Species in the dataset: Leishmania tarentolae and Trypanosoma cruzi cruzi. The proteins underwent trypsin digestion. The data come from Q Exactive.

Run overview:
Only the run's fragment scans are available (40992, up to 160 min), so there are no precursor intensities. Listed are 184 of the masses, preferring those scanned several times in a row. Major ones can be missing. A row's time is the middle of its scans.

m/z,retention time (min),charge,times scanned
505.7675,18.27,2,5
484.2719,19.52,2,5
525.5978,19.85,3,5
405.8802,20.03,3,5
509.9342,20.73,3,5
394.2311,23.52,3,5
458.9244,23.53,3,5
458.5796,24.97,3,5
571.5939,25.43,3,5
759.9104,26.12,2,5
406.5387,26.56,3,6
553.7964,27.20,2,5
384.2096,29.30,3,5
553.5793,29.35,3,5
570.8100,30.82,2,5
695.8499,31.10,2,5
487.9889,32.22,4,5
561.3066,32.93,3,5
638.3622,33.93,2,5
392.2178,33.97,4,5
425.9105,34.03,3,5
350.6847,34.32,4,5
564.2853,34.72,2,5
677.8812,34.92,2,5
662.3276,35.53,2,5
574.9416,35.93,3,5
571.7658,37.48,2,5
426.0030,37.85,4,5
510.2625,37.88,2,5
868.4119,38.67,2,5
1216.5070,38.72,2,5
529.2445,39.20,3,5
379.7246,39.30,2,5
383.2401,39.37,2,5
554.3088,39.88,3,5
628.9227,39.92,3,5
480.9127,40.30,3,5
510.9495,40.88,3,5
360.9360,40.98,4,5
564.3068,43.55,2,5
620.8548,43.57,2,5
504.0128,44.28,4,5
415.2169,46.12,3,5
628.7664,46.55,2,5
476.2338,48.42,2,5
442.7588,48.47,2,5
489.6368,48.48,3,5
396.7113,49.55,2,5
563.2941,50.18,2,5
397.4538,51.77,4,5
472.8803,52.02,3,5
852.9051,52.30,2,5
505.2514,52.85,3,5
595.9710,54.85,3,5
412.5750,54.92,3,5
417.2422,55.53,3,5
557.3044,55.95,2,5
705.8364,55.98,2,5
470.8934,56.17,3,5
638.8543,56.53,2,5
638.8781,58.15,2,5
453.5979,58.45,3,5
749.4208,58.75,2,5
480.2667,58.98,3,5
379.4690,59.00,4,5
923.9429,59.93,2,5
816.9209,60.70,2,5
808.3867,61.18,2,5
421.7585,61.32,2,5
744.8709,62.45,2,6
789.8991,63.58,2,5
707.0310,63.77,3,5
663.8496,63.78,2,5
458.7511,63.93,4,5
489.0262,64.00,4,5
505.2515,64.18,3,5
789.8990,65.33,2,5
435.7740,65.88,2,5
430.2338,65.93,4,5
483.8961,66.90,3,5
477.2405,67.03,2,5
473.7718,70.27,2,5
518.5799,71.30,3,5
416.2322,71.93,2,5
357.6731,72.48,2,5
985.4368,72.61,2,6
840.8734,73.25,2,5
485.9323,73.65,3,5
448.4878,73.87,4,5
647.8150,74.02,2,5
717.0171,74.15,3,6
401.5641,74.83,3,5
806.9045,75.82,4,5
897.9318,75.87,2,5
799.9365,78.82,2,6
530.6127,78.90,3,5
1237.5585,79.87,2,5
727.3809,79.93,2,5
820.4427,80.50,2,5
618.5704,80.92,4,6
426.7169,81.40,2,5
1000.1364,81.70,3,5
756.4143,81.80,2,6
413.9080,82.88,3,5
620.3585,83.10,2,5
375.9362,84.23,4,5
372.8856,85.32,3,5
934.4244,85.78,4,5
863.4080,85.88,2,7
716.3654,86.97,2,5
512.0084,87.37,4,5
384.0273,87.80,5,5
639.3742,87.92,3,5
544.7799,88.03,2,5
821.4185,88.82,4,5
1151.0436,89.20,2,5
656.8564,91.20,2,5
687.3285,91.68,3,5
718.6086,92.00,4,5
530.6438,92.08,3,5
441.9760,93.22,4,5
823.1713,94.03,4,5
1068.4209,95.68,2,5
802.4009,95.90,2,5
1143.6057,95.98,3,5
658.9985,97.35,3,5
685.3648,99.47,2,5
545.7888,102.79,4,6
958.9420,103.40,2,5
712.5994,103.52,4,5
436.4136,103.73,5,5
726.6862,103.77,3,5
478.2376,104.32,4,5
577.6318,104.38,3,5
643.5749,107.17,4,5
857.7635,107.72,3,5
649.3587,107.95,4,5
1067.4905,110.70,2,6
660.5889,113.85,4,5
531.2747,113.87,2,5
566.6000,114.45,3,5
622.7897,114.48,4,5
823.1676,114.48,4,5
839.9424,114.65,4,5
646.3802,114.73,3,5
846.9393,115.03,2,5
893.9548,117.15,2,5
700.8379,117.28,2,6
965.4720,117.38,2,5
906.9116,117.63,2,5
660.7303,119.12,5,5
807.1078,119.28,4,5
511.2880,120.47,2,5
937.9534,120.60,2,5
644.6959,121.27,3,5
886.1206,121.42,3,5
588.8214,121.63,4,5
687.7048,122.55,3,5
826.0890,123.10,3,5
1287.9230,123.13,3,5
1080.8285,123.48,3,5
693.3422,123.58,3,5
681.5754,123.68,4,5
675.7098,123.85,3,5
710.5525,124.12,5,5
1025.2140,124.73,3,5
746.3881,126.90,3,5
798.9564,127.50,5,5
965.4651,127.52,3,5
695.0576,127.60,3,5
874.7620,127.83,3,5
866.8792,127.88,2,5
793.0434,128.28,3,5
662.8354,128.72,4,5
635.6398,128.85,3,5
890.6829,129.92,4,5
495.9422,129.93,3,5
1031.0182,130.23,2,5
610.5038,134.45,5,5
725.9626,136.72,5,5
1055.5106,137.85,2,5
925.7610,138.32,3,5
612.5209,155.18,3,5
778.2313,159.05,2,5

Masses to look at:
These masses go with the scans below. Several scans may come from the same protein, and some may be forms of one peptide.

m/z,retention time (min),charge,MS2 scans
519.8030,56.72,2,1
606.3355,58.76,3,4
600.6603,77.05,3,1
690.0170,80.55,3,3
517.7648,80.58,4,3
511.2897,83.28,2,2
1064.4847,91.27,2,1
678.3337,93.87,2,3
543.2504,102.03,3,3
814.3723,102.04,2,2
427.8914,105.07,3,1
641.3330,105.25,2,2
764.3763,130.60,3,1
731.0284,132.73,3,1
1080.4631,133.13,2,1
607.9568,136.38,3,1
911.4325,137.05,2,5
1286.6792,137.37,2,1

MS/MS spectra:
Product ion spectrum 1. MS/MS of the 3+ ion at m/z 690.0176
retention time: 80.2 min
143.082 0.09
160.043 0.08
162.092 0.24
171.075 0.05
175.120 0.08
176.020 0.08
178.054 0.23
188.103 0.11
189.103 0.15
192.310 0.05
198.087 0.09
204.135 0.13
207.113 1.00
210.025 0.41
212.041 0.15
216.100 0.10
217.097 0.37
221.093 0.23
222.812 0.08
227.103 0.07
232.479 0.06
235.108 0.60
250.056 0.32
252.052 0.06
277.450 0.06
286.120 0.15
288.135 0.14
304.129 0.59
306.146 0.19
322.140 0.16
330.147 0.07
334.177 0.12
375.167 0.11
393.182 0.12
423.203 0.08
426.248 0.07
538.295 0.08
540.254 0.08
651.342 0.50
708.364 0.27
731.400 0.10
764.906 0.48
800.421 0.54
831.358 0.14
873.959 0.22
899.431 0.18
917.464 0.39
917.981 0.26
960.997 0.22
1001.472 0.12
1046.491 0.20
Peptide matches:
  FSSFALNPETSRAPHGPPR [confident, 99%]
Protein: 39S ribosomal protein L28, mitochondrial (LtaPh_3027400, A0A640KN30)
Assignments:
- y1+, 175.120
- a2+, 207.113
- b2-H2O+, 217.097
- int(PE), 227.103
- b2+, 235.108
- int(SFA-H2O), 288.135
- b3-H2O+, 304.129
- int(SFA), 306.146
- b3+, 322.140
- int(SSFA), 393.182
- y4+, 426.248
- y10++, 538.295
- b5+, 540.254
- y12++, 651.342
- y13++, 708.364
- y7+, 731.400
- y14++, 764.906
- y15++, 800.421
- y16++, 873.959
- y17++, 917.464
- y18++, 960.997

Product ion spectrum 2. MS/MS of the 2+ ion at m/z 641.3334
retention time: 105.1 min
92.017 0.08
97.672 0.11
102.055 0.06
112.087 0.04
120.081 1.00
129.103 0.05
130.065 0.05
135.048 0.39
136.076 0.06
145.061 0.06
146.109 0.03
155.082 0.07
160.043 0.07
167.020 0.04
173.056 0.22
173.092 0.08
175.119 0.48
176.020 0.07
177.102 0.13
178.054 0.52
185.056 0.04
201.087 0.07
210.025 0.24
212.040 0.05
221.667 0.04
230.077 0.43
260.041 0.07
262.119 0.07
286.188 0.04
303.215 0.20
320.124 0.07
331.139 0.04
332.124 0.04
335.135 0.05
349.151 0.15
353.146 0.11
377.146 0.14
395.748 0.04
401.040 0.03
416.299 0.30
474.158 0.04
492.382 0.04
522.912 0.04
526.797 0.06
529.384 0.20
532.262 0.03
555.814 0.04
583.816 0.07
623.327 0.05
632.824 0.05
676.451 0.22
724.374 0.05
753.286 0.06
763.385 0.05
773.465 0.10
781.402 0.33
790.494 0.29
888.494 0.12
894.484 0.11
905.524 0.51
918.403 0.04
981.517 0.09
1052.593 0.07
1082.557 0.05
Peptide matches:
  DGGFDNFILKR [confident, 99%]
Protein: 39S ribosomal protein L28, mitochondrial (LtaPh_3027400, A0A640KN30)
Assignments:
- R-NH3 immonium, 112.087
- F immonium, 120.081
- a2+, 145.061
- b2+, 173.056
- y1+, 175.119
- b3+, 230.077
- int(NF), 262.119
- y2-NH3+, 286.188
- y2+, 303.215
- int(GFD), 320.124
- a4+, 349.151
- b4+, 377.146
- y6++, 395.748
- y3+, 416.299
- b5-H2O+, 474.158
- y8++, 526.797
- y4+, 529.384
- y10++, 583.816
- prec-NH3++, 632.824
- y5+, 676.451
- b7+, 753.286
- y6-NH3+, 773.465
- y6+, 790.494
- y7-NH3+, 888.494
- y7+, 905.524
- y8+, 1052.593

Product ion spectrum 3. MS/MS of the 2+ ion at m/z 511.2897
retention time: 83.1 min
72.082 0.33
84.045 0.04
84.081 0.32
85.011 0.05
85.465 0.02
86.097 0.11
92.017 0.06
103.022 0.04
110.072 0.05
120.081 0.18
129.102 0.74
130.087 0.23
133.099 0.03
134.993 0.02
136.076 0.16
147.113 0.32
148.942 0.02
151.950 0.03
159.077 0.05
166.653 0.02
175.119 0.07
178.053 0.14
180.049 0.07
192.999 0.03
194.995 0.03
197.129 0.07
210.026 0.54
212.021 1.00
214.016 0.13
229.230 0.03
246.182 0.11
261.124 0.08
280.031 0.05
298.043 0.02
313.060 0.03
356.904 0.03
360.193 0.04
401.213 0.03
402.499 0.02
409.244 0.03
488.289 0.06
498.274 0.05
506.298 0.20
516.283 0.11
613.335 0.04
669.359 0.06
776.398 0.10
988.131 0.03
Peptide matches:
  (pyro)-QLKYPYVK [confident, 99%]
Protein: 39S ribosomal protein L28, mitochondrial (LtaPh_3027400, A0A640KN30)
Assignments:
- V immonium, 72.082
- a1+, 84.045
- K-NH3 immonium, 84.081
- L/I immonium, 86.097
- y1-H2O+, 129.102
- y1-NH3+, 130.087
- Y immonium, 136.076
- y1+, 147.113
- a2+, 197.129
- y2+, 246.182
- int(PYV), 360.193
- y3+, 409.244
- y4-H2O+, 488.289
- b4-H2O+, 498.274
- y4+, 506.298
- b4+, 516.283
- b5+, 613.335
- y5+, 669.359
- b6+, 776.398

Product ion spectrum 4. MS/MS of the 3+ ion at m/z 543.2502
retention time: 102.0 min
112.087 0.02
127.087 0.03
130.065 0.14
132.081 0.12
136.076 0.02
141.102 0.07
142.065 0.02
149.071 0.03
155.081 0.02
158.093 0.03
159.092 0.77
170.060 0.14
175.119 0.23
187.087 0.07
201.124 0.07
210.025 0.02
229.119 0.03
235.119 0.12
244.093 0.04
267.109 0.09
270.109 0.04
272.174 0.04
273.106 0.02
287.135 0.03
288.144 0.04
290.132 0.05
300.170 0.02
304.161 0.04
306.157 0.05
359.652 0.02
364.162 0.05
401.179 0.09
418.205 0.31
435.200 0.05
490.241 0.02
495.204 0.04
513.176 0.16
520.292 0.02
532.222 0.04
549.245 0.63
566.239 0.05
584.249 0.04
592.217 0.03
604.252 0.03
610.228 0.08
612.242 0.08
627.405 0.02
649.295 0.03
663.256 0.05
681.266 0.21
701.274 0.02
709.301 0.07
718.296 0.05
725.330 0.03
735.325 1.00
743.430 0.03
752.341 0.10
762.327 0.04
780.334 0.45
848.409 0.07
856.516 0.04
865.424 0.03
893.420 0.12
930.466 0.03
Peptide matches:
  APHEMDVIWMNER [confident, 99%]
Protein: 39S ribosomal protein L28, mitochondrial (LtaPh_3027400, A0A640KN30)
Assignments:
- R-NH3 immonium, 112.087
- a2+, 141.102
- y1-NH3+, 158.093
- W immonium, 159.092
- y1+, 175.119
- int(PH), 235.119
- int(NE), 244.093
- int(HE), 267.109
- int(IW-CO), 272.174
- y2-NH3+, 287.135
- b3-H2O+, 288.144
- int(IW), 300.170
- y2+, 304.161
- b3+, 306.157
- y5-NH3++, 359.652
- int(PHE), 364.162
- y3-NH3+, 401.179
- y3+, 418.205
- b4+, 435.200
- int(PHEM), 495.204
- int(HEMD), 513.176
- y4-NH3+, 532.222
- y4+, 549.245
- b5+, 566.239
- int(PHEMD), 610.228
- b6-H2O+, 663.256
- b6+, 681.266
- int(PHEMDV), 709.301
- y5-NH3+, 718.296
- y5+, 735.325
- a7+, 752.341
- b7-H2O+, 762.327
- b7+, 780.334
- y6+, 848.409
- a8+, 865.424
- b8+, 893.420

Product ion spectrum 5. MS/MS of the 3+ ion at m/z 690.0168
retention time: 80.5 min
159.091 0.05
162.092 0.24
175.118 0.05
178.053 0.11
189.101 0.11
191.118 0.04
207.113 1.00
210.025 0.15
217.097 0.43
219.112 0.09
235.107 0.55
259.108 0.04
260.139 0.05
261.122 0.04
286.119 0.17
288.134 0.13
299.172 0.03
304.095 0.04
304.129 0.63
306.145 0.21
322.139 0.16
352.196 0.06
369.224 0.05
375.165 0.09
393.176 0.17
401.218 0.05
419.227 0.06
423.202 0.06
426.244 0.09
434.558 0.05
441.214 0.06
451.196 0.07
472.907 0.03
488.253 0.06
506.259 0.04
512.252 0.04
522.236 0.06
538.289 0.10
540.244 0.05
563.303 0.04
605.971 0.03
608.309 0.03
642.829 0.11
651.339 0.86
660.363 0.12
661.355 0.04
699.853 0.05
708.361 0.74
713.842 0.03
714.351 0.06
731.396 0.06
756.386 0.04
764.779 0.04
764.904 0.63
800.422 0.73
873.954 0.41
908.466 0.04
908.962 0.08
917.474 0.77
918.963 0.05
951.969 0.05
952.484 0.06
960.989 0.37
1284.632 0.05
Same precursor as scan 1 and at about the same time. Shared peaks include that scan's y10++, y12++, y13++, y14++, y15++, y16++, y17++ and y18++.
Peptide matches:
  FSSFALNPETSRAPHGPPR [confident, 99%]
Protein: 39S ribosomal protein L28, mitochondrial (LtaPh_3027400, A0A640KN30)
Assignments:
- y1+, 175.118
- int(FA-CO), 191.118
- a2+, 207.113
- b2-H2O+, 217.097
- int(FA), 219.112
- b2+, 235.107
- int(SFA-H2O), 288.134
- int(ALN), 299.172
- b3-H2O+, 304.129
- int(SFA), 306.145
- b3+, 322.139
- y3-NH3+, 352.196
- y3+, 369.224
- int(SSFA), 393.176
- int(SFAL), 419.227
- y4+, 426.244
- b4-H2O+, 451.196
- a5+, 512.252
- b5-H2O+, 522.236
- y10++, 538.289
- b5+, 540.244
- y5+, 563.303
- y12-NH3++, 642.829
- y12++, 651.339
- y6+, 660.363
- y13-NH3++, 699.853
- y13++, 708.361
- y7+, 731.396
- y14-NH3++, 756.386
- y14++, 764.904
- y15++, 800.422
- y16++, 873.954
- y17-H2O++, 908.466
- y17-NH3++, 908.962
- y17++, 917.474
- y18-H2O++, 951.969
- y18-NH3++, 952.484
- y18++, 960.989
- y12-NH3+, 1284.632

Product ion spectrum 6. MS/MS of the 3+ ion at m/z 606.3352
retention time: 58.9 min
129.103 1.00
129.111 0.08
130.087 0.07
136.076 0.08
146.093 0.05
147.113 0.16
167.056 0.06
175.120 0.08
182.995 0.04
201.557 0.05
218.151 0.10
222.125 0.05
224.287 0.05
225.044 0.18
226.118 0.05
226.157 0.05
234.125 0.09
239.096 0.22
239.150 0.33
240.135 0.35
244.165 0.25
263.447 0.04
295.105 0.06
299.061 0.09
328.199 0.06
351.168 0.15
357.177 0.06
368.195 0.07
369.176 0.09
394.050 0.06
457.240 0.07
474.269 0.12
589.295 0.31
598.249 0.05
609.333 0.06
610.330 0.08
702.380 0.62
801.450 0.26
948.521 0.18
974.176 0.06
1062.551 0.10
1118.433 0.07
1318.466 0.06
Peptide matches:
  QKEIQKNFVLDQQAK [confident, 99%]
Protein: 39S ribosomal protein L28, mitochondrial (LtaPh_3027400, A0A640KN30)
Assignments:
- y1-H2O+, 129.103
- y1-NH3+, 130.087
- y1+, 147.113
- y2+, 218.151
- b2-H2O+, 239.150
- b2-NH3+, 240.135
- y3-H2O+, 328.199
- int(LDQ), 357.177
- b3-H2O+, 368.195
- b3-NH3+, 369.176
- y4-NH3+, 457.240
- y4+, 474.269
- y5+, 589.295
- b5-H2O+, 609.333
- b5-NH3+, 610.330
- y6+, 702.380
- y7+, 801.450
- y8+, 948.521
- y9+, 1062.551

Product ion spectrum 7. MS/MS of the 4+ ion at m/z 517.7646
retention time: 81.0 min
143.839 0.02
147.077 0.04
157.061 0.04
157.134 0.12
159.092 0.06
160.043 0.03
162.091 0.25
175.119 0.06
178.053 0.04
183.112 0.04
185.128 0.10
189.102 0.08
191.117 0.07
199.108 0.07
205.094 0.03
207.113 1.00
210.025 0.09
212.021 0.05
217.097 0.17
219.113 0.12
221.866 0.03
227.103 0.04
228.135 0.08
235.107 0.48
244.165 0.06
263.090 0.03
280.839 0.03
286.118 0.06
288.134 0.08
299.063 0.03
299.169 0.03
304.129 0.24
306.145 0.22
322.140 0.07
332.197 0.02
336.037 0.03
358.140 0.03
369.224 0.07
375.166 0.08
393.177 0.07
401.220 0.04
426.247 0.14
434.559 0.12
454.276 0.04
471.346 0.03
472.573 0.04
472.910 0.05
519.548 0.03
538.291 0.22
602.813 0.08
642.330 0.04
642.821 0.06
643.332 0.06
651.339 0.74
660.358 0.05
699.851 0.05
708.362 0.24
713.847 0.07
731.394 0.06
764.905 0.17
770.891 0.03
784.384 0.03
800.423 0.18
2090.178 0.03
The same neutral mass as scan 5, in a different charge state and at about the same time. Recurring here: scan 5's y4+, y6+, y7+, y10++, y12++, y13++, y14++ and y15++.
Peptide matches:
  FSSFALNPETSRAPHGPPR [confident, 99%]
Protein: 39S ribosomal protein L28, mitochondrial (LtaPh_3027400, A0A640KN30)
Assignments:
- int(AL-CO), 157.134
- y1+, 175.119
- int(AL), 185.128
- int(FA-CO), 191.117
- int(PE-CO), 199.108
- a2+, 207.113
- b2-H2O+, 217.097
- int(FA), 219.113
- int(PE), 227.103
- int(LN), 228.135
- b2+, 235.107
- int(SFA-H2O), 288.134
- int(ALN), 299.169
- b3-H2O+, 304.129
- int(SFA), 306.145
- b3+, 322.140
- int(FAL), 332.197
- y3+, 369.224
- int(SSFA), 393.177
- y4+, 426.247
- y12+++, 434.559
- y13+++, 472.573
- y13+++ M+1, 472.910
- y10++, 538.291
- y11++, 602.813
- y12-H2O++, 642.330
- y12-NH3++, 642.821
- y6-NH3+, 643.332
- y12++, 651.339
- y6+, 660.358
- y13-NH3++, 699.851
- y13++, 708.362
- y7+, 731.394
- y14++, 764.905
- y15++, 800.423

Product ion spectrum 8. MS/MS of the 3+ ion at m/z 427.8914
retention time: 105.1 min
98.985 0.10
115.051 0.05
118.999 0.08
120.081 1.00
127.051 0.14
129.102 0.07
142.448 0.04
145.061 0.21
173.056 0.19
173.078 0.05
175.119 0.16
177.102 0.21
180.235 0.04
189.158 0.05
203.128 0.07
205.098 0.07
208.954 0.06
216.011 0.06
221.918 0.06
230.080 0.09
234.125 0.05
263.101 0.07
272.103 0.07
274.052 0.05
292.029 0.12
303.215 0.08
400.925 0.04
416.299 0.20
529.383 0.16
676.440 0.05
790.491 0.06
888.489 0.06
Same neutral mass as scan 2, at another charge and at about the same time. The peaks in common include that scan's b2+, b3+, y1+, y2+, y3+, y4+ and y6+.
Peptide matches:
  DGGFDNFILKR [confident, 99%]
Protein: 39S ribosomal protein L28, mitochondrial (LtaPh_3027400, A0A640KN30)
Assignments:
- int(GG), 115.051
- F immonium, 120.081
- a2+, 145.061
- b2+, 173.056
- y1+, 175.119
- int(GF-CO), 177.102
- int(GF), 205.098
- b3+, 230.080
- int(FD), 263.101
- y2+, 303.215
- y3+, 416.299
- y4+, 529.383
- y6+, 790.491
- y7-NH3+, 888.489

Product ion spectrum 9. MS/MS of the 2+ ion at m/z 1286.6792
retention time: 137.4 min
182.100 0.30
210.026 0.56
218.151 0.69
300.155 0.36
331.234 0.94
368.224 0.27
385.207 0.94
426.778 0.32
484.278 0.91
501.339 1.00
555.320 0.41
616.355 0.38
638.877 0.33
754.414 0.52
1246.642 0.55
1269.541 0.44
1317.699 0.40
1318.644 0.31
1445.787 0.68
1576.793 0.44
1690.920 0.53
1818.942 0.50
Peptide matches:
  ALAEVAQAELMKATSEEALDAVLAK [probable, 90%]
Protein: 39S ribosomal protein L28, mitochondrial (LtaPh_3027400, A0A640KN30)
Assignments:
- y2+, 218.151
- int(AEV), 300.155
- y3+, 331.234
- b4+, 385.207
- b5+, 484.278
- y5+, 501.339
- b6+, 555.320
- y6+, 616.355
- b8+, 754.414
- y12+, 1246.642
- y13+, 1317.699
- y14+, 1445.787
- y17+, 1818.942

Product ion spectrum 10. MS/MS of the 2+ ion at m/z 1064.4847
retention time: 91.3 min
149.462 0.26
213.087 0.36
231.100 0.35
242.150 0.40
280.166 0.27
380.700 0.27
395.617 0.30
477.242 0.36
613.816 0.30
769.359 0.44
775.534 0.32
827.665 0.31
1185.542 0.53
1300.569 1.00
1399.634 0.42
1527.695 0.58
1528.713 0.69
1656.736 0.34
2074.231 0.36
Peptide matches:
  ETLQEGAVDTSEVEYSTNR [probable, 90%]
Protein: Uncharacterized protein (LtaPh_1912651, A0A640KEC3)
Assignments:
- b2-H2O+, 213.087
- b2+, 231.100
- int(LQ), 242.150
- y4+, 477.242
- y6+, 769.359
- y10+, 1185.542
- y11+, 1300.569
- y12+, 1399.634
- y14+, 1527.695
- y15+, 1656.736

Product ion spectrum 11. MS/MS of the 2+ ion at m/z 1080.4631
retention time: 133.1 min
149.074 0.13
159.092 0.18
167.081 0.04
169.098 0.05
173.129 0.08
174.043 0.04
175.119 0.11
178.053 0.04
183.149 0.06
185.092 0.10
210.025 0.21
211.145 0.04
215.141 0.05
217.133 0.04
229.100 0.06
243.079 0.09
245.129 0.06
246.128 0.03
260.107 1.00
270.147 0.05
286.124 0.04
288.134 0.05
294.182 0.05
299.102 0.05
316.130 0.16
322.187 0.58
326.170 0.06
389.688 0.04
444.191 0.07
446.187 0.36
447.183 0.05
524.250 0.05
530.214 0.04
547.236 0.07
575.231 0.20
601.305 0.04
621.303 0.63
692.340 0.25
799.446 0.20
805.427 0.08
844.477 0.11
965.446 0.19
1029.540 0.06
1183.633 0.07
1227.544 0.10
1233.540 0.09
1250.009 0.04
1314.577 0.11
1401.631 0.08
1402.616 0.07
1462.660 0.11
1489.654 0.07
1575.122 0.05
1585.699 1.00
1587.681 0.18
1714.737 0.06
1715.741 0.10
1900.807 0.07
Peptide matches:
  MQWEPSSSFDC(cam)LAPSDFR [confident, 99%]
Protein: Uncharacterized protein (LtaPh_1912651, A0A640KEC3)
Assignments:
- W immonium, 159.092
- int(PS-H2O), 167.081
- int(AP), 169.098
- y1+, 175.119
- int(PS), 185.092
- b2-NH3+, 243.079
- b2+, 260.107
- int(WE-CO), 288.134
- int(WE), 316.130
- y2+, 322.187
- int(QWE), 444.191
- b3+, 446.187
- y4+, 524.250
- a4+, 547.236
- b4+, 575.231
- y5+, 621.303
- y6+, 692.340
- y7+, 805.427
- y8+, 965.446
- y10+, 1227.544
- y11+, 1314.577
- y12+, 1401.631
- y14+, 1585.699
- y15+, 1714.737
- y15+ M+1, 1715.741
- y16+, 1900.807

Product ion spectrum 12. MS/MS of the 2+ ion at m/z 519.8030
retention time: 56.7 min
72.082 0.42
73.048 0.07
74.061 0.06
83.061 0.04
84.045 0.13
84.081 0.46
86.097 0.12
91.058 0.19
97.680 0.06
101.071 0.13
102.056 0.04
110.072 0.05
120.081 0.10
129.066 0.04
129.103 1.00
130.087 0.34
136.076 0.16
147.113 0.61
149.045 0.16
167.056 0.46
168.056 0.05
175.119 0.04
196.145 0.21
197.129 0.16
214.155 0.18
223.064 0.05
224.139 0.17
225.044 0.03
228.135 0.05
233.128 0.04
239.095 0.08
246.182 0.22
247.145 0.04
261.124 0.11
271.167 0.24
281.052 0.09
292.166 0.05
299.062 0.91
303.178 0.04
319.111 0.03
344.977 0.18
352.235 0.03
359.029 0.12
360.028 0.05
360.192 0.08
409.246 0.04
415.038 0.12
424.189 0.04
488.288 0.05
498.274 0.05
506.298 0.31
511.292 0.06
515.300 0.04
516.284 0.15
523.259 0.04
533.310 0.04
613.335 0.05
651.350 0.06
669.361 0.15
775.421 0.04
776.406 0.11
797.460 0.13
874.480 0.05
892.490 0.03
Relative to scan 3, this peptide measures about 17.03 Da heavier. Shared peaks include scan 3's y1+, y2+, y3+, y4+ and y5+. Shifted by that mass: that scan's b4+ to 533.310.
Peptide matches:
  QLKYPYVK [confident, 99%]
Protein: 39S ribosomal protein L28, mitochondrial (LtaPh_3027400, A0A640KN30)
Assignments:
- V immonium, 72.082
- Q-NH3 immonium, 84.045
- K-NH3 immonium, 84.081
- L/I immonium, 86.097
- a1+, 101.071
- y1-H2O+, 129.103
- y1-NH3+, 130.087
- Y immonium, 136.076
- y1+, 147.113
- a2+, 214.155
- b2-H2O+, 224.139
- y2+, 246.182
- b3-H2O+, 352.235
- int(PYV), 360.192
- y3+, 409.246
- int(YPY), 424.189
- y4-H2O+, 488.288
- y4+, 506.298
- prec-NH3++, 511.292
- b4-H2O+, 515.300
- b4-NH3+, 516.284
- int(YPYV), 523.259
- b4+, 533.310
- b5-NH3+, 613.335
- y5+, 669.361
- b6-H2O+, 775.421
- b6-NH3+, 776.406
- y6+, 797.460
- b7-H2O+, 874.480
- b7+, 892.490

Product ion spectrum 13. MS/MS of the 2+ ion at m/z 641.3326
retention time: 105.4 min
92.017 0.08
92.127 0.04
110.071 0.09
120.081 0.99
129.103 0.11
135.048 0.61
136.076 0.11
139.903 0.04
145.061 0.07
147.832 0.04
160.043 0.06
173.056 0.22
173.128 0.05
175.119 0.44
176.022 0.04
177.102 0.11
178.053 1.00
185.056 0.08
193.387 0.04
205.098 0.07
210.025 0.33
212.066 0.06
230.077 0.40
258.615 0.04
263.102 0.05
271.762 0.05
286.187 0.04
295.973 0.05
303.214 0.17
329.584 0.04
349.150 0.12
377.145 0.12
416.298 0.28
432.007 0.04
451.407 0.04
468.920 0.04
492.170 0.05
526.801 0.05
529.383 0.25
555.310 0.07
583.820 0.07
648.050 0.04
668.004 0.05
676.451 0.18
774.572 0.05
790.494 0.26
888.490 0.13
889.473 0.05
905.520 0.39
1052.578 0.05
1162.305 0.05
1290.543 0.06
Same precursor as scan 2 and at about the same time. The peaks in common include that scan's y2+, y3+, y4+, y5+, y6+, y7+, y8++ and y10++.
Peptide matches:
  DGGFDNFILKR [confident, 99%]
Protein: 39S ribosomal protein L28, mitochondrial (LtaPh_3027400, A0A640KN30)
Assignments:
- F immonium, 120.081
- a2+, 145.061
- b2+, 173.056
- y1+, 175.119
- int(GF-CO), 177.102
- int(GF), 205.098
- b3-H2O+, 212.066
- b3+, 230.077
- int(FD), 263.102
- y2-NH3+, 286.187
- y2+, 303.214
- a4+, 349.150
- b4+, 377.145
- y3+, 416.298
- b5+, 492.170
- y8++, 526.801
- y4+, 529.383
- y9++, 555.310
- y10++, 583.820
- y5+, 676.451
- y6+, 790.494
- y7-NH3+, 888.490
- y7+, 905.520

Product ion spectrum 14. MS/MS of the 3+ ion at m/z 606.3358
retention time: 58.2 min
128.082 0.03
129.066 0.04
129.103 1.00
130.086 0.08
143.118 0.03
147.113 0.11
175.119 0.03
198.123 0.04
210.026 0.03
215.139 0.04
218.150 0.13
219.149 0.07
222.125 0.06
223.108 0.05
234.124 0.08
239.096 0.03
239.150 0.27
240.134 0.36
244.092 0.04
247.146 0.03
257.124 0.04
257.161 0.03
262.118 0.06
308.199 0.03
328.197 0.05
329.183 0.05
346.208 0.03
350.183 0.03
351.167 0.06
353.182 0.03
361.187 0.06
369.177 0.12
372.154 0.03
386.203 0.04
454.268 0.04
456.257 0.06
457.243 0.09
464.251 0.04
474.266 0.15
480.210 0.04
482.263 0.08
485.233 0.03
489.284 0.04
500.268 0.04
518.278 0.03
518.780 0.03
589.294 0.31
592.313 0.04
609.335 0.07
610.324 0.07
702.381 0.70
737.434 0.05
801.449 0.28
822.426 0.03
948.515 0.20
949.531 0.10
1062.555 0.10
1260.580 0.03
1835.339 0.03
The same precursor as scan 6. The peaks in common include that scan's y1+, y2+, y4+, y5+, y6+, y7+, y8+ and y9+.
Peptide matches:
  QKEIQKNFVLDQQAK [confident, 99%]
Protein: 39S ribosomal protein L28, mitochondrial (LtaPh_3027400, A0A640KN30)
Assignments:
- y1-H2O+, 129.103
- y1-NH3+, 130.086
- y1+, 147.113
- y2+, 218.150
- int(FV-CO), 219.149
- int(NF-CO), 234.124
- b2-H2O+, 239.150
- b2-NH3+, 240.134
- int(DQ), 244.092
- int(FV), 247.146
- int(QQ), 257.124
- b2+, 257.161
- int(NF), 262.118
- y3-H2O+, 328.197
- y3-NH3+, 329.183
- y3+, 346.208
- int(NFV), 361.187
- b3-NH3+, 369.177
- int(DQQ), 372.154
- b3+, 386.203
- y4-H2O+, 456.257
- y4-NH3+, 457.243
- y4+, 474.266
- b4-NH3+, 482.263
- int(LDQQ), 485.233
- int(KNFV), 489.284
- b8-NH3++, 500.268
- y5+, 589.294
- b5-H2O+, 609.335
- b5-NH3+, 610.324
- y6+, 702.381
- b6-H2O+, 737.434
- y7+, 801.449
- y8+, 948.515
- y9+, 1062.555

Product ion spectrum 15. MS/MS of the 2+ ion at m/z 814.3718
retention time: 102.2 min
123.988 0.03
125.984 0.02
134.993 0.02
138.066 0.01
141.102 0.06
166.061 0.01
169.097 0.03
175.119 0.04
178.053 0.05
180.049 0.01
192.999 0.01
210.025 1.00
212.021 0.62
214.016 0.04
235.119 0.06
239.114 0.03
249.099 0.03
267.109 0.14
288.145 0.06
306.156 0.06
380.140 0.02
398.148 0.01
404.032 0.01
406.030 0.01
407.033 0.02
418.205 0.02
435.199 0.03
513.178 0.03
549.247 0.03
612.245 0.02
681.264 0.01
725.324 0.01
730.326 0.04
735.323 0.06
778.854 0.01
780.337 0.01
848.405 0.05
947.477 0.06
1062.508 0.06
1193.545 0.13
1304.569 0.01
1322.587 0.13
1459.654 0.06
The same neutral mass as scan 4, at another charge and at about the same time. Shared peaks include scan 4's b4+, b6+, b7+, y1+, y3+, y4+, y5+ and y6+.
Peptide matches:
  APHEMDVIWMNER [confident, 99%]
Protein: 39S ribosomal protein L28, mitochondrial (LtaPh_3027400, A0A640KN30)
Assignments:
- a2+, 141.102
- b2+, 169.097
- y1+, 175.119
- b3-H2O+, 288.145
- b3+, 306.156
- int(HEM-H2O), 380.140
- int(HEM), 398.148
- y3+, 418.205
- b4+, 435.199
- int(HEMD), 513.178
- y4+, 549.247
- b6+, 681.264
- y11++, 730.326
- y5+, 735.323
- y12++, 778.854
- b7+, 780.337
- y6+, 848.405
- y7+, 947.477
- y8+, 1062.508
- y9+, 1193.545
- y10-H2O+, 1304.569
- y10+, 1322.587
- y11+, 1459.654

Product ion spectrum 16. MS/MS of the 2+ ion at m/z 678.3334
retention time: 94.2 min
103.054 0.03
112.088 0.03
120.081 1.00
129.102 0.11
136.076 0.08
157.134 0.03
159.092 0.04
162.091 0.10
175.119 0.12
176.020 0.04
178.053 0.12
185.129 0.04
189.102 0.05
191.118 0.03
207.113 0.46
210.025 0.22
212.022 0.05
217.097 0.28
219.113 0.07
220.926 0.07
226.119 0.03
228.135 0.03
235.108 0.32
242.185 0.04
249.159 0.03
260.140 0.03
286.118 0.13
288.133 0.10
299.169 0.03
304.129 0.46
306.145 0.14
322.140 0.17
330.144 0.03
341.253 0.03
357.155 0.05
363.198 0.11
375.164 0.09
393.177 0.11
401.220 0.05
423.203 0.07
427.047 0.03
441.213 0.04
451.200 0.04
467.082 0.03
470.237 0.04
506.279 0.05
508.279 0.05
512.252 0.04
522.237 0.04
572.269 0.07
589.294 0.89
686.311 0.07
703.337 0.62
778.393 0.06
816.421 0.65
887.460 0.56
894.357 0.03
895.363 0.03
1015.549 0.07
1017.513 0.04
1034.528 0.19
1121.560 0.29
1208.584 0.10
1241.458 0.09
Relative to scan 5, this peptide measures about 712.38 Da lighter. Recurring here: that scan's b2+, b3+ and y1+.
Peptide matches:
  FSSFALNPETSR [confident, 99%]
Protein: 39S ribosomal protein L28, mitochondrial (LtaPh_3027400, A0A640KN30)
Assignments:
- R-NH3 immonium, 112.088
- F immonium, 120.081
- int(AL-CO), 157.134
- y1+, 175.119
- int(AL), 185.129
- int(FA-CO), 191.118
- a2+, 207.113
- b2-H2O+, 217.097
- int(FA), 219.113
- int(LN), 228.135
- b2+, 235.108
- int(SFA-H2O), 288.133
- int(ALN), 299.169
- b3-H2O+, 304.129
- int(SFA), 306.145
- b3+, 322.140
- y3+, 363.198
- int(SSFA), 393.177
- b4-H2O+, 451.200
- b5-H2O+, 522.237
- y5-NH3+, 572.269
- y5+, 589.294
- y6-NH3+, 686.311
- y6+, 703.337
- y7+, 816.421
- y8+, 887.460
- y9+, 1034.528
- y10+, 1121.560
- y11+, 1208.584

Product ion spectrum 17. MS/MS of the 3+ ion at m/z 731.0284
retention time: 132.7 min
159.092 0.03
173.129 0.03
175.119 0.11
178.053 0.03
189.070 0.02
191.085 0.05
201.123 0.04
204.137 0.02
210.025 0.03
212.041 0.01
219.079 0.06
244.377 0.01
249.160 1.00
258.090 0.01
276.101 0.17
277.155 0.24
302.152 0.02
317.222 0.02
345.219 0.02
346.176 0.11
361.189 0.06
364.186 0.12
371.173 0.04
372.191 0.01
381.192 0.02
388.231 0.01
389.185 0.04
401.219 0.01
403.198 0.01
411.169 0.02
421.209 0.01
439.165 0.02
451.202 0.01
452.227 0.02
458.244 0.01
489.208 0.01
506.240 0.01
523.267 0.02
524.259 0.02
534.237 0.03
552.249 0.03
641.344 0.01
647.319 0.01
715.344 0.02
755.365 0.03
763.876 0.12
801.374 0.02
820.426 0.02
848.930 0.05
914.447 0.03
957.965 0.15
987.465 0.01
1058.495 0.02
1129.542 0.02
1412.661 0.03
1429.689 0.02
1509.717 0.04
Peptide matches:
  YISMGLPPWAAWC(cam)NRVNR [probable, 90%]
Protein: 39S ribosomal protein L28, mitochondrial (LtaPh_3027400, A0A640KN30)
Assignments:
- W immonium, 159.092
- int(IS-CO), 173.129
- y1+, 175.119
- int(MG), 189.070
- int(SM-CO), 191.085
- int(IS), 201.123
- int(SM), 219.079
- a2+, 249.160
- int(SMG-H2O), 258.090
- int(SMG), 276.101
- b2+, 277.155
- int(MGL), 302.152
- b3-H2O+, 346.176
- b3+, 364.186
- int(PPW), 381.192
- y3+, 388.231
- int(ISMG), 389.185
- int(PPWA), 452.227
- int(PPWAA), 523.267
- b5-H2O+, 534.237
- b5+, 552.249
- y5-NH3+, 641.344
- b6-H2O+, 647.319
- y11++, 715.344
- y12-NH3++, 755.365
- y12++, 763.876
- y6-NH3+, 801.374
- y13++, 820.426
- y14++, 848.930
- y15++, 914.447
- y16++, 957.965
- y7-NH3+, 987.465
- y8-NH3+, 1058.495
- y9-NH3+, 1129.542
- y11-NH3+, 1412.661
- y11+, 1429.689
- y12-NH3+, 1509.717

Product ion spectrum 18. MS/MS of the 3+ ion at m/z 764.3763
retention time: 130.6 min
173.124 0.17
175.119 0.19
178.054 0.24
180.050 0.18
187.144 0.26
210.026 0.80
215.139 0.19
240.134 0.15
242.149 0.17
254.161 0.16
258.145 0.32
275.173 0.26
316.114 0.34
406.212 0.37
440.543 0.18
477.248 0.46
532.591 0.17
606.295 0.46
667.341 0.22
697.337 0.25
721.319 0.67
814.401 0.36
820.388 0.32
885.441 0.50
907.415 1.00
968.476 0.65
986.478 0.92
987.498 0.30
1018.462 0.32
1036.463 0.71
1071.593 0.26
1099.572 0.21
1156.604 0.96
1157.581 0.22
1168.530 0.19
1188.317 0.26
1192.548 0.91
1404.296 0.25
Peptide matches:
  RPPMGAGFATLGVESVDEAMQK [confident, 99%]
Protein: Uncharacterized protein (LtaPh_1912651, A0A640KEC3)
Assignments:
- int(TL-CO), 187.144
- int(TL), 215.139
- b2+, 254.161
- y2-NH3+, 258.145
- y2+, 275.173
- int(DEA), 316.114
- y3+, 406.212
- y4+, 477.248
- y5+, 606.295
- b7+, 667.341
- y6+, 721.319
- b8+, 814.401
- y7+, 820.388
- b9+, 885.441
- y8+, 907.415
- b10-H2O+, 968.476
- b10+, 986.478
- y9-H2O+, 1018.462
- y9+, 1036.463
- b11+, 1099.572
- b12+, 1156.604
- y11+, 1192.548

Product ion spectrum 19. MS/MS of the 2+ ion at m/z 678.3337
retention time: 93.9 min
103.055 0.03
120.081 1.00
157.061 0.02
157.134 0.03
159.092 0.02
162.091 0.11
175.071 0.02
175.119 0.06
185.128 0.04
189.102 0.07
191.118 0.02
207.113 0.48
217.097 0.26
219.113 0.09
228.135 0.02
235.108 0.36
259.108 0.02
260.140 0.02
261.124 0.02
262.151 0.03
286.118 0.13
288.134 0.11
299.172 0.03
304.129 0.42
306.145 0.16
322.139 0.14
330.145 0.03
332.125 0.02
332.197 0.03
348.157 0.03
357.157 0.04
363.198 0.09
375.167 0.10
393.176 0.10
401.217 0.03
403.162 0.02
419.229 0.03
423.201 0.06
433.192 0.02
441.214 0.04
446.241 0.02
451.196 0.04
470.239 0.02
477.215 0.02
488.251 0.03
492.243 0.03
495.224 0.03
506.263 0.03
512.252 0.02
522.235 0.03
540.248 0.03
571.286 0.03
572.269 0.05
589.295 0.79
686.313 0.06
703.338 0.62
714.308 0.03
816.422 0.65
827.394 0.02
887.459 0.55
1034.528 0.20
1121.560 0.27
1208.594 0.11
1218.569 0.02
The same precursor as scan 16 and at about the same time. Recurring here: scan 16's y3+, y5+, y6+, y7+, y8+, y9+, y10+ and y11+.
Peptide matches:
  FSSFALNPETSR [confident, 99%]
Protein: 39S ribosomal protein L28, mitochondrial (LtaPh_3027400, A0A640KN30)
Assignments:
- F immonium, 120.081
- int(SS-H2O), 157.061
- int(AL-CO), 157.134
- int(SS), 175.071
- y1+, 175.119
- int(AL), 185.128
- int(FA-CO), 191.118
- a2+, 207.113
- b2-H2O+, 217.097
- int(FA), 219.113
- int(LN), 228.135
- b2+, 235.108
- y2+, 262.151
- int(SFA-H2O), 288.134
- int(ALN), 299.172
- b3-H2O+, 304.129
- int(SFA), 306.145
- b3+, 322.139
- int(FAL), 332.197
- y3+, 363.198
- int(SSFA), 393.176
- int(SFAL), 419.229
- int(FALN), 446.241
- b4-H2O+, 451.196
- y4+, 492.243
- a5+, 512.252
- b5-H2O+, 522.235
- b5+, 540.248
- y5-H2O+, 571.286
- y5-NH3+, 572.269
- y5+, 589.295
- y6-NH3+, 686.313
- y6+, 703.338
- y7+, 816.422
- y8+, 887.459
- y9+, 1034.528
- y10+, 1121.560
- y11+, 1208.594

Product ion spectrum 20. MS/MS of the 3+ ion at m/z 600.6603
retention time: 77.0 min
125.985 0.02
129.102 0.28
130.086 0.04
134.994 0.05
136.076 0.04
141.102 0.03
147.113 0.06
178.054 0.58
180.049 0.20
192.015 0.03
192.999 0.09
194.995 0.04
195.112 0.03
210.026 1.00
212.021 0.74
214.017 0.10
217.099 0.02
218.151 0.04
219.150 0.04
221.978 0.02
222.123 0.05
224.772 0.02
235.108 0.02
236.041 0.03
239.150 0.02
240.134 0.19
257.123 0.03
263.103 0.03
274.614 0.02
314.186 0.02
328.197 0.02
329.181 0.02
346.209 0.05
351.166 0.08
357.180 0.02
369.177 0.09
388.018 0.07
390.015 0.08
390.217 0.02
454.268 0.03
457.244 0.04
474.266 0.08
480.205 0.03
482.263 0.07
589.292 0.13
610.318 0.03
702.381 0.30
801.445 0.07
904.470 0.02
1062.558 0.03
Against scan 6, the neutral mass is about 17.02 Da lighter. The peaks in common include scan 6's y1+, y2+, y4+, y5+, y6+, y7+ and y9+.
Peptide matches:
  (pyro)-QKEIQKNFVLDQQAK [confident, 99%]
Protein: 39S ribosomal protein L28, mitochondrial (LtaPh_3027400, A0A640KN30)
Assignments:
- y1-H2O+, 129.102
- y1-NH3+, 130.086
- y1+, 147.113
- y2+, 218.151
- b2-H2O+, 222.123
- b2+, 240.134
- y3-H2O+, 328.197
- y3-NH3+, 329.181
- y3+, 346.209
- b3-H2O+, 351.166
- int(LDQ), 357.180
- b3+, 369.177
- a4+, 454.268
- y4-NH3+, 457.244
- y4+, 474.266
- b4+, 482.263
- y5+, 589.292
- b5+, 610.318
- y6+, 702.381
- y7+, 801.445
- y9+, 1062.558

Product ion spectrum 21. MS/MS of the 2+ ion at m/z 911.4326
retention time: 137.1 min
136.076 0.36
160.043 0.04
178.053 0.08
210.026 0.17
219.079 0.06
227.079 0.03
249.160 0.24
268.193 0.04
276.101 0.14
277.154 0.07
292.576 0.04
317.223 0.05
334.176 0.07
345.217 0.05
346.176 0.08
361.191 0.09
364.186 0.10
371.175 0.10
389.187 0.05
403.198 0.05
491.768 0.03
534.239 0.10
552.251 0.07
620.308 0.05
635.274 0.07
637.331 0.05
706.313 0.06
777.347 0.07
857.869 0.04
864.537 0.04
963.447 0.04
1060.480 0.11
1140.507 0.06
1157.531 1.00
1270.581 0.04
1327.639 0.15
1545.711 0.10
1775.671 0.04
Relative to scan 17, this peptide measures about 369.21 Da lighter. Shared peaks include scan 17's b2+, b3+ and b5+. Shifted by that mass: that scan's y11+ to 1060.480 (y8+ here).
Peptide matches:
  YISMGLPPWAAWC(cam)NR [confident, 99%]
Protein: 39S ribosomal protein L28, mitochondrial (LtaPh_3027400, A0A640KN30)
Assignments:
- Y immonium, 136.076
- int(SM), 219.079
- a2+, 249.160
- int(SMG), 276.101
- b2+, 277.154
- b3-H2O+, 346.176
- b3+, 364.186
- int(ISMG), 389.187
- b5-H2O+, 534.239
- b5+, 552.251
- y4+, 635.274
- y5+, 706.313
- y6+, 777.347
- y8+, 1060.480
- y9-NH3+, 1140.507
- y9+, 1157.531
- y11+, 1327.639
- y13+, 1545.711

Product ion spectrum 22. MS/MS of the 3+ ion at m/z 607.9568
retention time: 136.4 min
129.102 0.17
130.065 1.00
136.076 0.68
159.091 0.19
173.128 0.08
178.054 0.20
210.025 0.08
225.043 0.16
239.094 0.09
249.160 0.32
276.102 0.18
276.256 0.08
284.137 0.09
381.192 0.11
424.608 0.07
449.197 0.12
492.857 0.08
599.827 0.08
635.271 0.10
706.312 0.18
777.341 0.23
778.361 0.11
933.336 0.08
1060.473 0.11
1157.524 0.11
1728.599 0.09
The same neutral mass as scan 21, in a different charge state. Recurring here: that scan's y4+, y5+, y6+, y8+ and y9+.
Peptide matches:
  YISMGLPPWAAWC(cam)NR [probable, 90%]
Protein: 39S ribosomal protein L28, mitochondrial (LtaPh_3027400, A0A640KN30)
Assignments:
- Y immonium, 136.076
- W immonium, 159.091
- a2+, 249.160
- int(SMG), 276.102
- int(PW), 284.137
- int(PPW), 381.192
- y3+, 449.197
- y4+, 635.271
- y5+, 706.312
- y6+, 777.341
- y8+, 1060.473
- y9+, 1157.524

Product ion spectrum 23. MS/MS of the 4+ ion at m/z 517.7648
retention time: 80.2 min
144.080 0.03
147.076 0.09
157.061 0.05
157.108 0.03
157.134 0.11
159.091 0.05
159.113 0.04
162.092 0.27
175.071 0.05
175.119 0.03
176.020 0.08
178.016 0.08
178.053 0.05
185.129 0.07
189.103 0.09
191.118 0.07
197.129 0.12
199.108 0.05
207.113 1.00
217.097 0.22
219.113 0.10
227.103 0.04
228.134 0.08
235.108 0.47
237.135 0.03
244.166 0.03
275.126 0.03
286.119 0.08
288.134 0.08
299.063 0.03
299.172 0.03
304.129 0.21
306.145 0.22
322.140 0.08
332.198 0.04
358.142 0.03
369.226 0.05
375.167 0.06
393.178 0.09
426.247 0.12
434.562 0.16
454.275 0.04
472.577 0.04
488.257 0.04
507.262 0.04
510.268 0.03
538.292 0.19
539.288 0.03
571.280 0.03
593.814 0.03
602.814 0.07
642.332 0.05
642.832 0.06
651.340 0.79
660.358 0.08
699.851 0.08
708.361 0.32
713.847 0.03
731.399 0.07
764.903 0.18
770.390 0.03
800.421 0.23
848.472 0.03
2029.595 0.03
Same precursor as scan 7. The peaks in common include scan 7's y10++, y11++, y12++, y12+++, y13++, y13+++, y14++ and y15++.
Peptide matches:
  FSSFALNPETSRAPHGPPR [confident, 99%]
Protein: 39S ribosomal protein L28, mitochondrial (LtaPh_3027400, A0A640KN30)
Assignments:
- int(SS-CO), 147.076
- int(SS-H2O), 157.061
- y1-H2O+, 157.108
- int(AL-CO), 157.134
- int(SS), 175.071
- y1+, 175.119
- int(AL), 185.129
- int(FA-CO), 191.118
- int(PE-CO), 199.108
- a2+, 207.113
- b2-H2O+, 217.097
- int(FA), 219.113
- int(PE), 227.103
- int(LN), 228.134
- b2+, 235.108
- int(SFA-H2O), 288.134
- int(ALN), 299.172
- b3-H2O+, 304.129
- int(SFA), 306.145
- b3+, 322.140
- int(FAL), 332.198
- y3+, 369.226
- int(SSFA), 393.178
- y4+, 426.247
- y12+++, 434.562
- y13+++, 472.577
- y14+++, 510.268
- y10++, 538.292
- int(PETSR), 571.280
- y11-H2O++, 593.814
- y11++, 602.814
- y12-H2O++, 642.332
- y12-NH3++, 642.832
- y12++, 651.340
- y6+, 660.358
- y13-NH3++, 699.851
- y13++, 708.361
- y7+, 731.399
- y14++, 764.903
- y15++, 800.421

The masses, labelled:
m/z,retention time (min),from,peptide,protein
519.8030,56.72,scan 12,QLKYPYVK,"39S ribosomal protein L28, mitochondrial (A0A640KN30)"
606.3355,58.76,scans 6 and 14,QKEIQKNFVLDQQAK,"39S ribosomal protein L28, mitochondrial (A0A640KN30)"
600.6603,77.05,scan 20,(pyro)-QKEIQKNFVLDQQAK,"39S ribosomal protein L28, mitochondrial (A0A640KN30)"
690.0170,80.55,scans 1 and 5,FSSFALNPETSRAPHGPPR,"39S ribosomal protein L28, mitochondrial (A0A640KN30)"
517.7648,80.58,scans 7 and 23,FSSFALNPETSRAPHGPPR,"39S ribosomal protein L28, mitochondrial (A0A640KN30)"
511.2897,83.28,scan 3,(pyro)-QLKYPYVK,"39S ribosomal protein L28, mitochondrial (A0A640KN30)"
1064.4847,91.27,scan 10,ETLQEGAVDTSEVEYSTNR,Uncharacterized protein (A0A640KEC3)
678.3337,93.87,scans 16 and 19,FSSFALNPETSR,"39S ribosomal protein L28, mitochondrial (A0A640KN30)"
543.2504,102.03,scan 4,APHEMDVIWMNER,"39S ribosomal protein L28, mitochondrial (A0A640KN30)"
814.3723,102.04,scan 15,APHEMDVIWMNER,"39S ribosomal protein L28, mitochondrial (A0A640KN30)"
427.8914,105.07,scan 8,DGGFDNFILKR,"39S ribosomal protein L28, mitochondrial (A0A640KN30)"
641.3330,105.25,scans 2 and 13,DGGFDNFILKR,"39S ribosomal protein L28, mitochondrial (A0A640KN30)"
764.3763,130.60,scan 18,RPPMGAGFATLGVESVDEAMQK,Uncharacterized protein (A0A640KEC3)
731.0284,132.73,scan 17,YISMGLPPWAAWC(cam)NRVNR,"39S ribosomal protein L28, mitochondrial (A0A640KN30)"
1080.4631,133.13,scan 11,MQWEPSSSFDC(cam)LAPSDFR,Uncharacterized protein (A0A640KEC3)
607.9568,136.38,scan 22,YISMGLPPWAAWC(cam)NR,"39S ribosomal protein L28, mitochondrial (A0A640KN30)"
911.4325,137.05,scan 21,YISMGLPPWAAWC(cam)NR,"39S ribosomal protein L28, mitochondrial (A0A640KN30)"
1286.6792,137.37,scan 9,ALAEVAQAELMKATSEEALDAVLAK,"39S ribosomal protein L28, mitochondrial (A0A640KN30)"

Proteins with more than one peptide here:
- Scans 1, 2, 3, 4, 5, 6, 7, 8, 9, 12, 13, 14, 15, 16, 17, 19, 20, 21, 22 and 23: 9 peptides of 39S ribosomal protein L28, mitochondrial (LtaPh_3027400, A0A640KN30). These scans cover residues 10-28, 34-51, 69-81, 98-105, 133-143 and 164-203 of its 234 residues.
- Scans 10, 11 and 18: 3 peptides of Uncharacterized protein (LtaPh_1912651, A0A640KEC3). These scans cover residues 268-285, 469-487 and 889-910 of its 915 residues.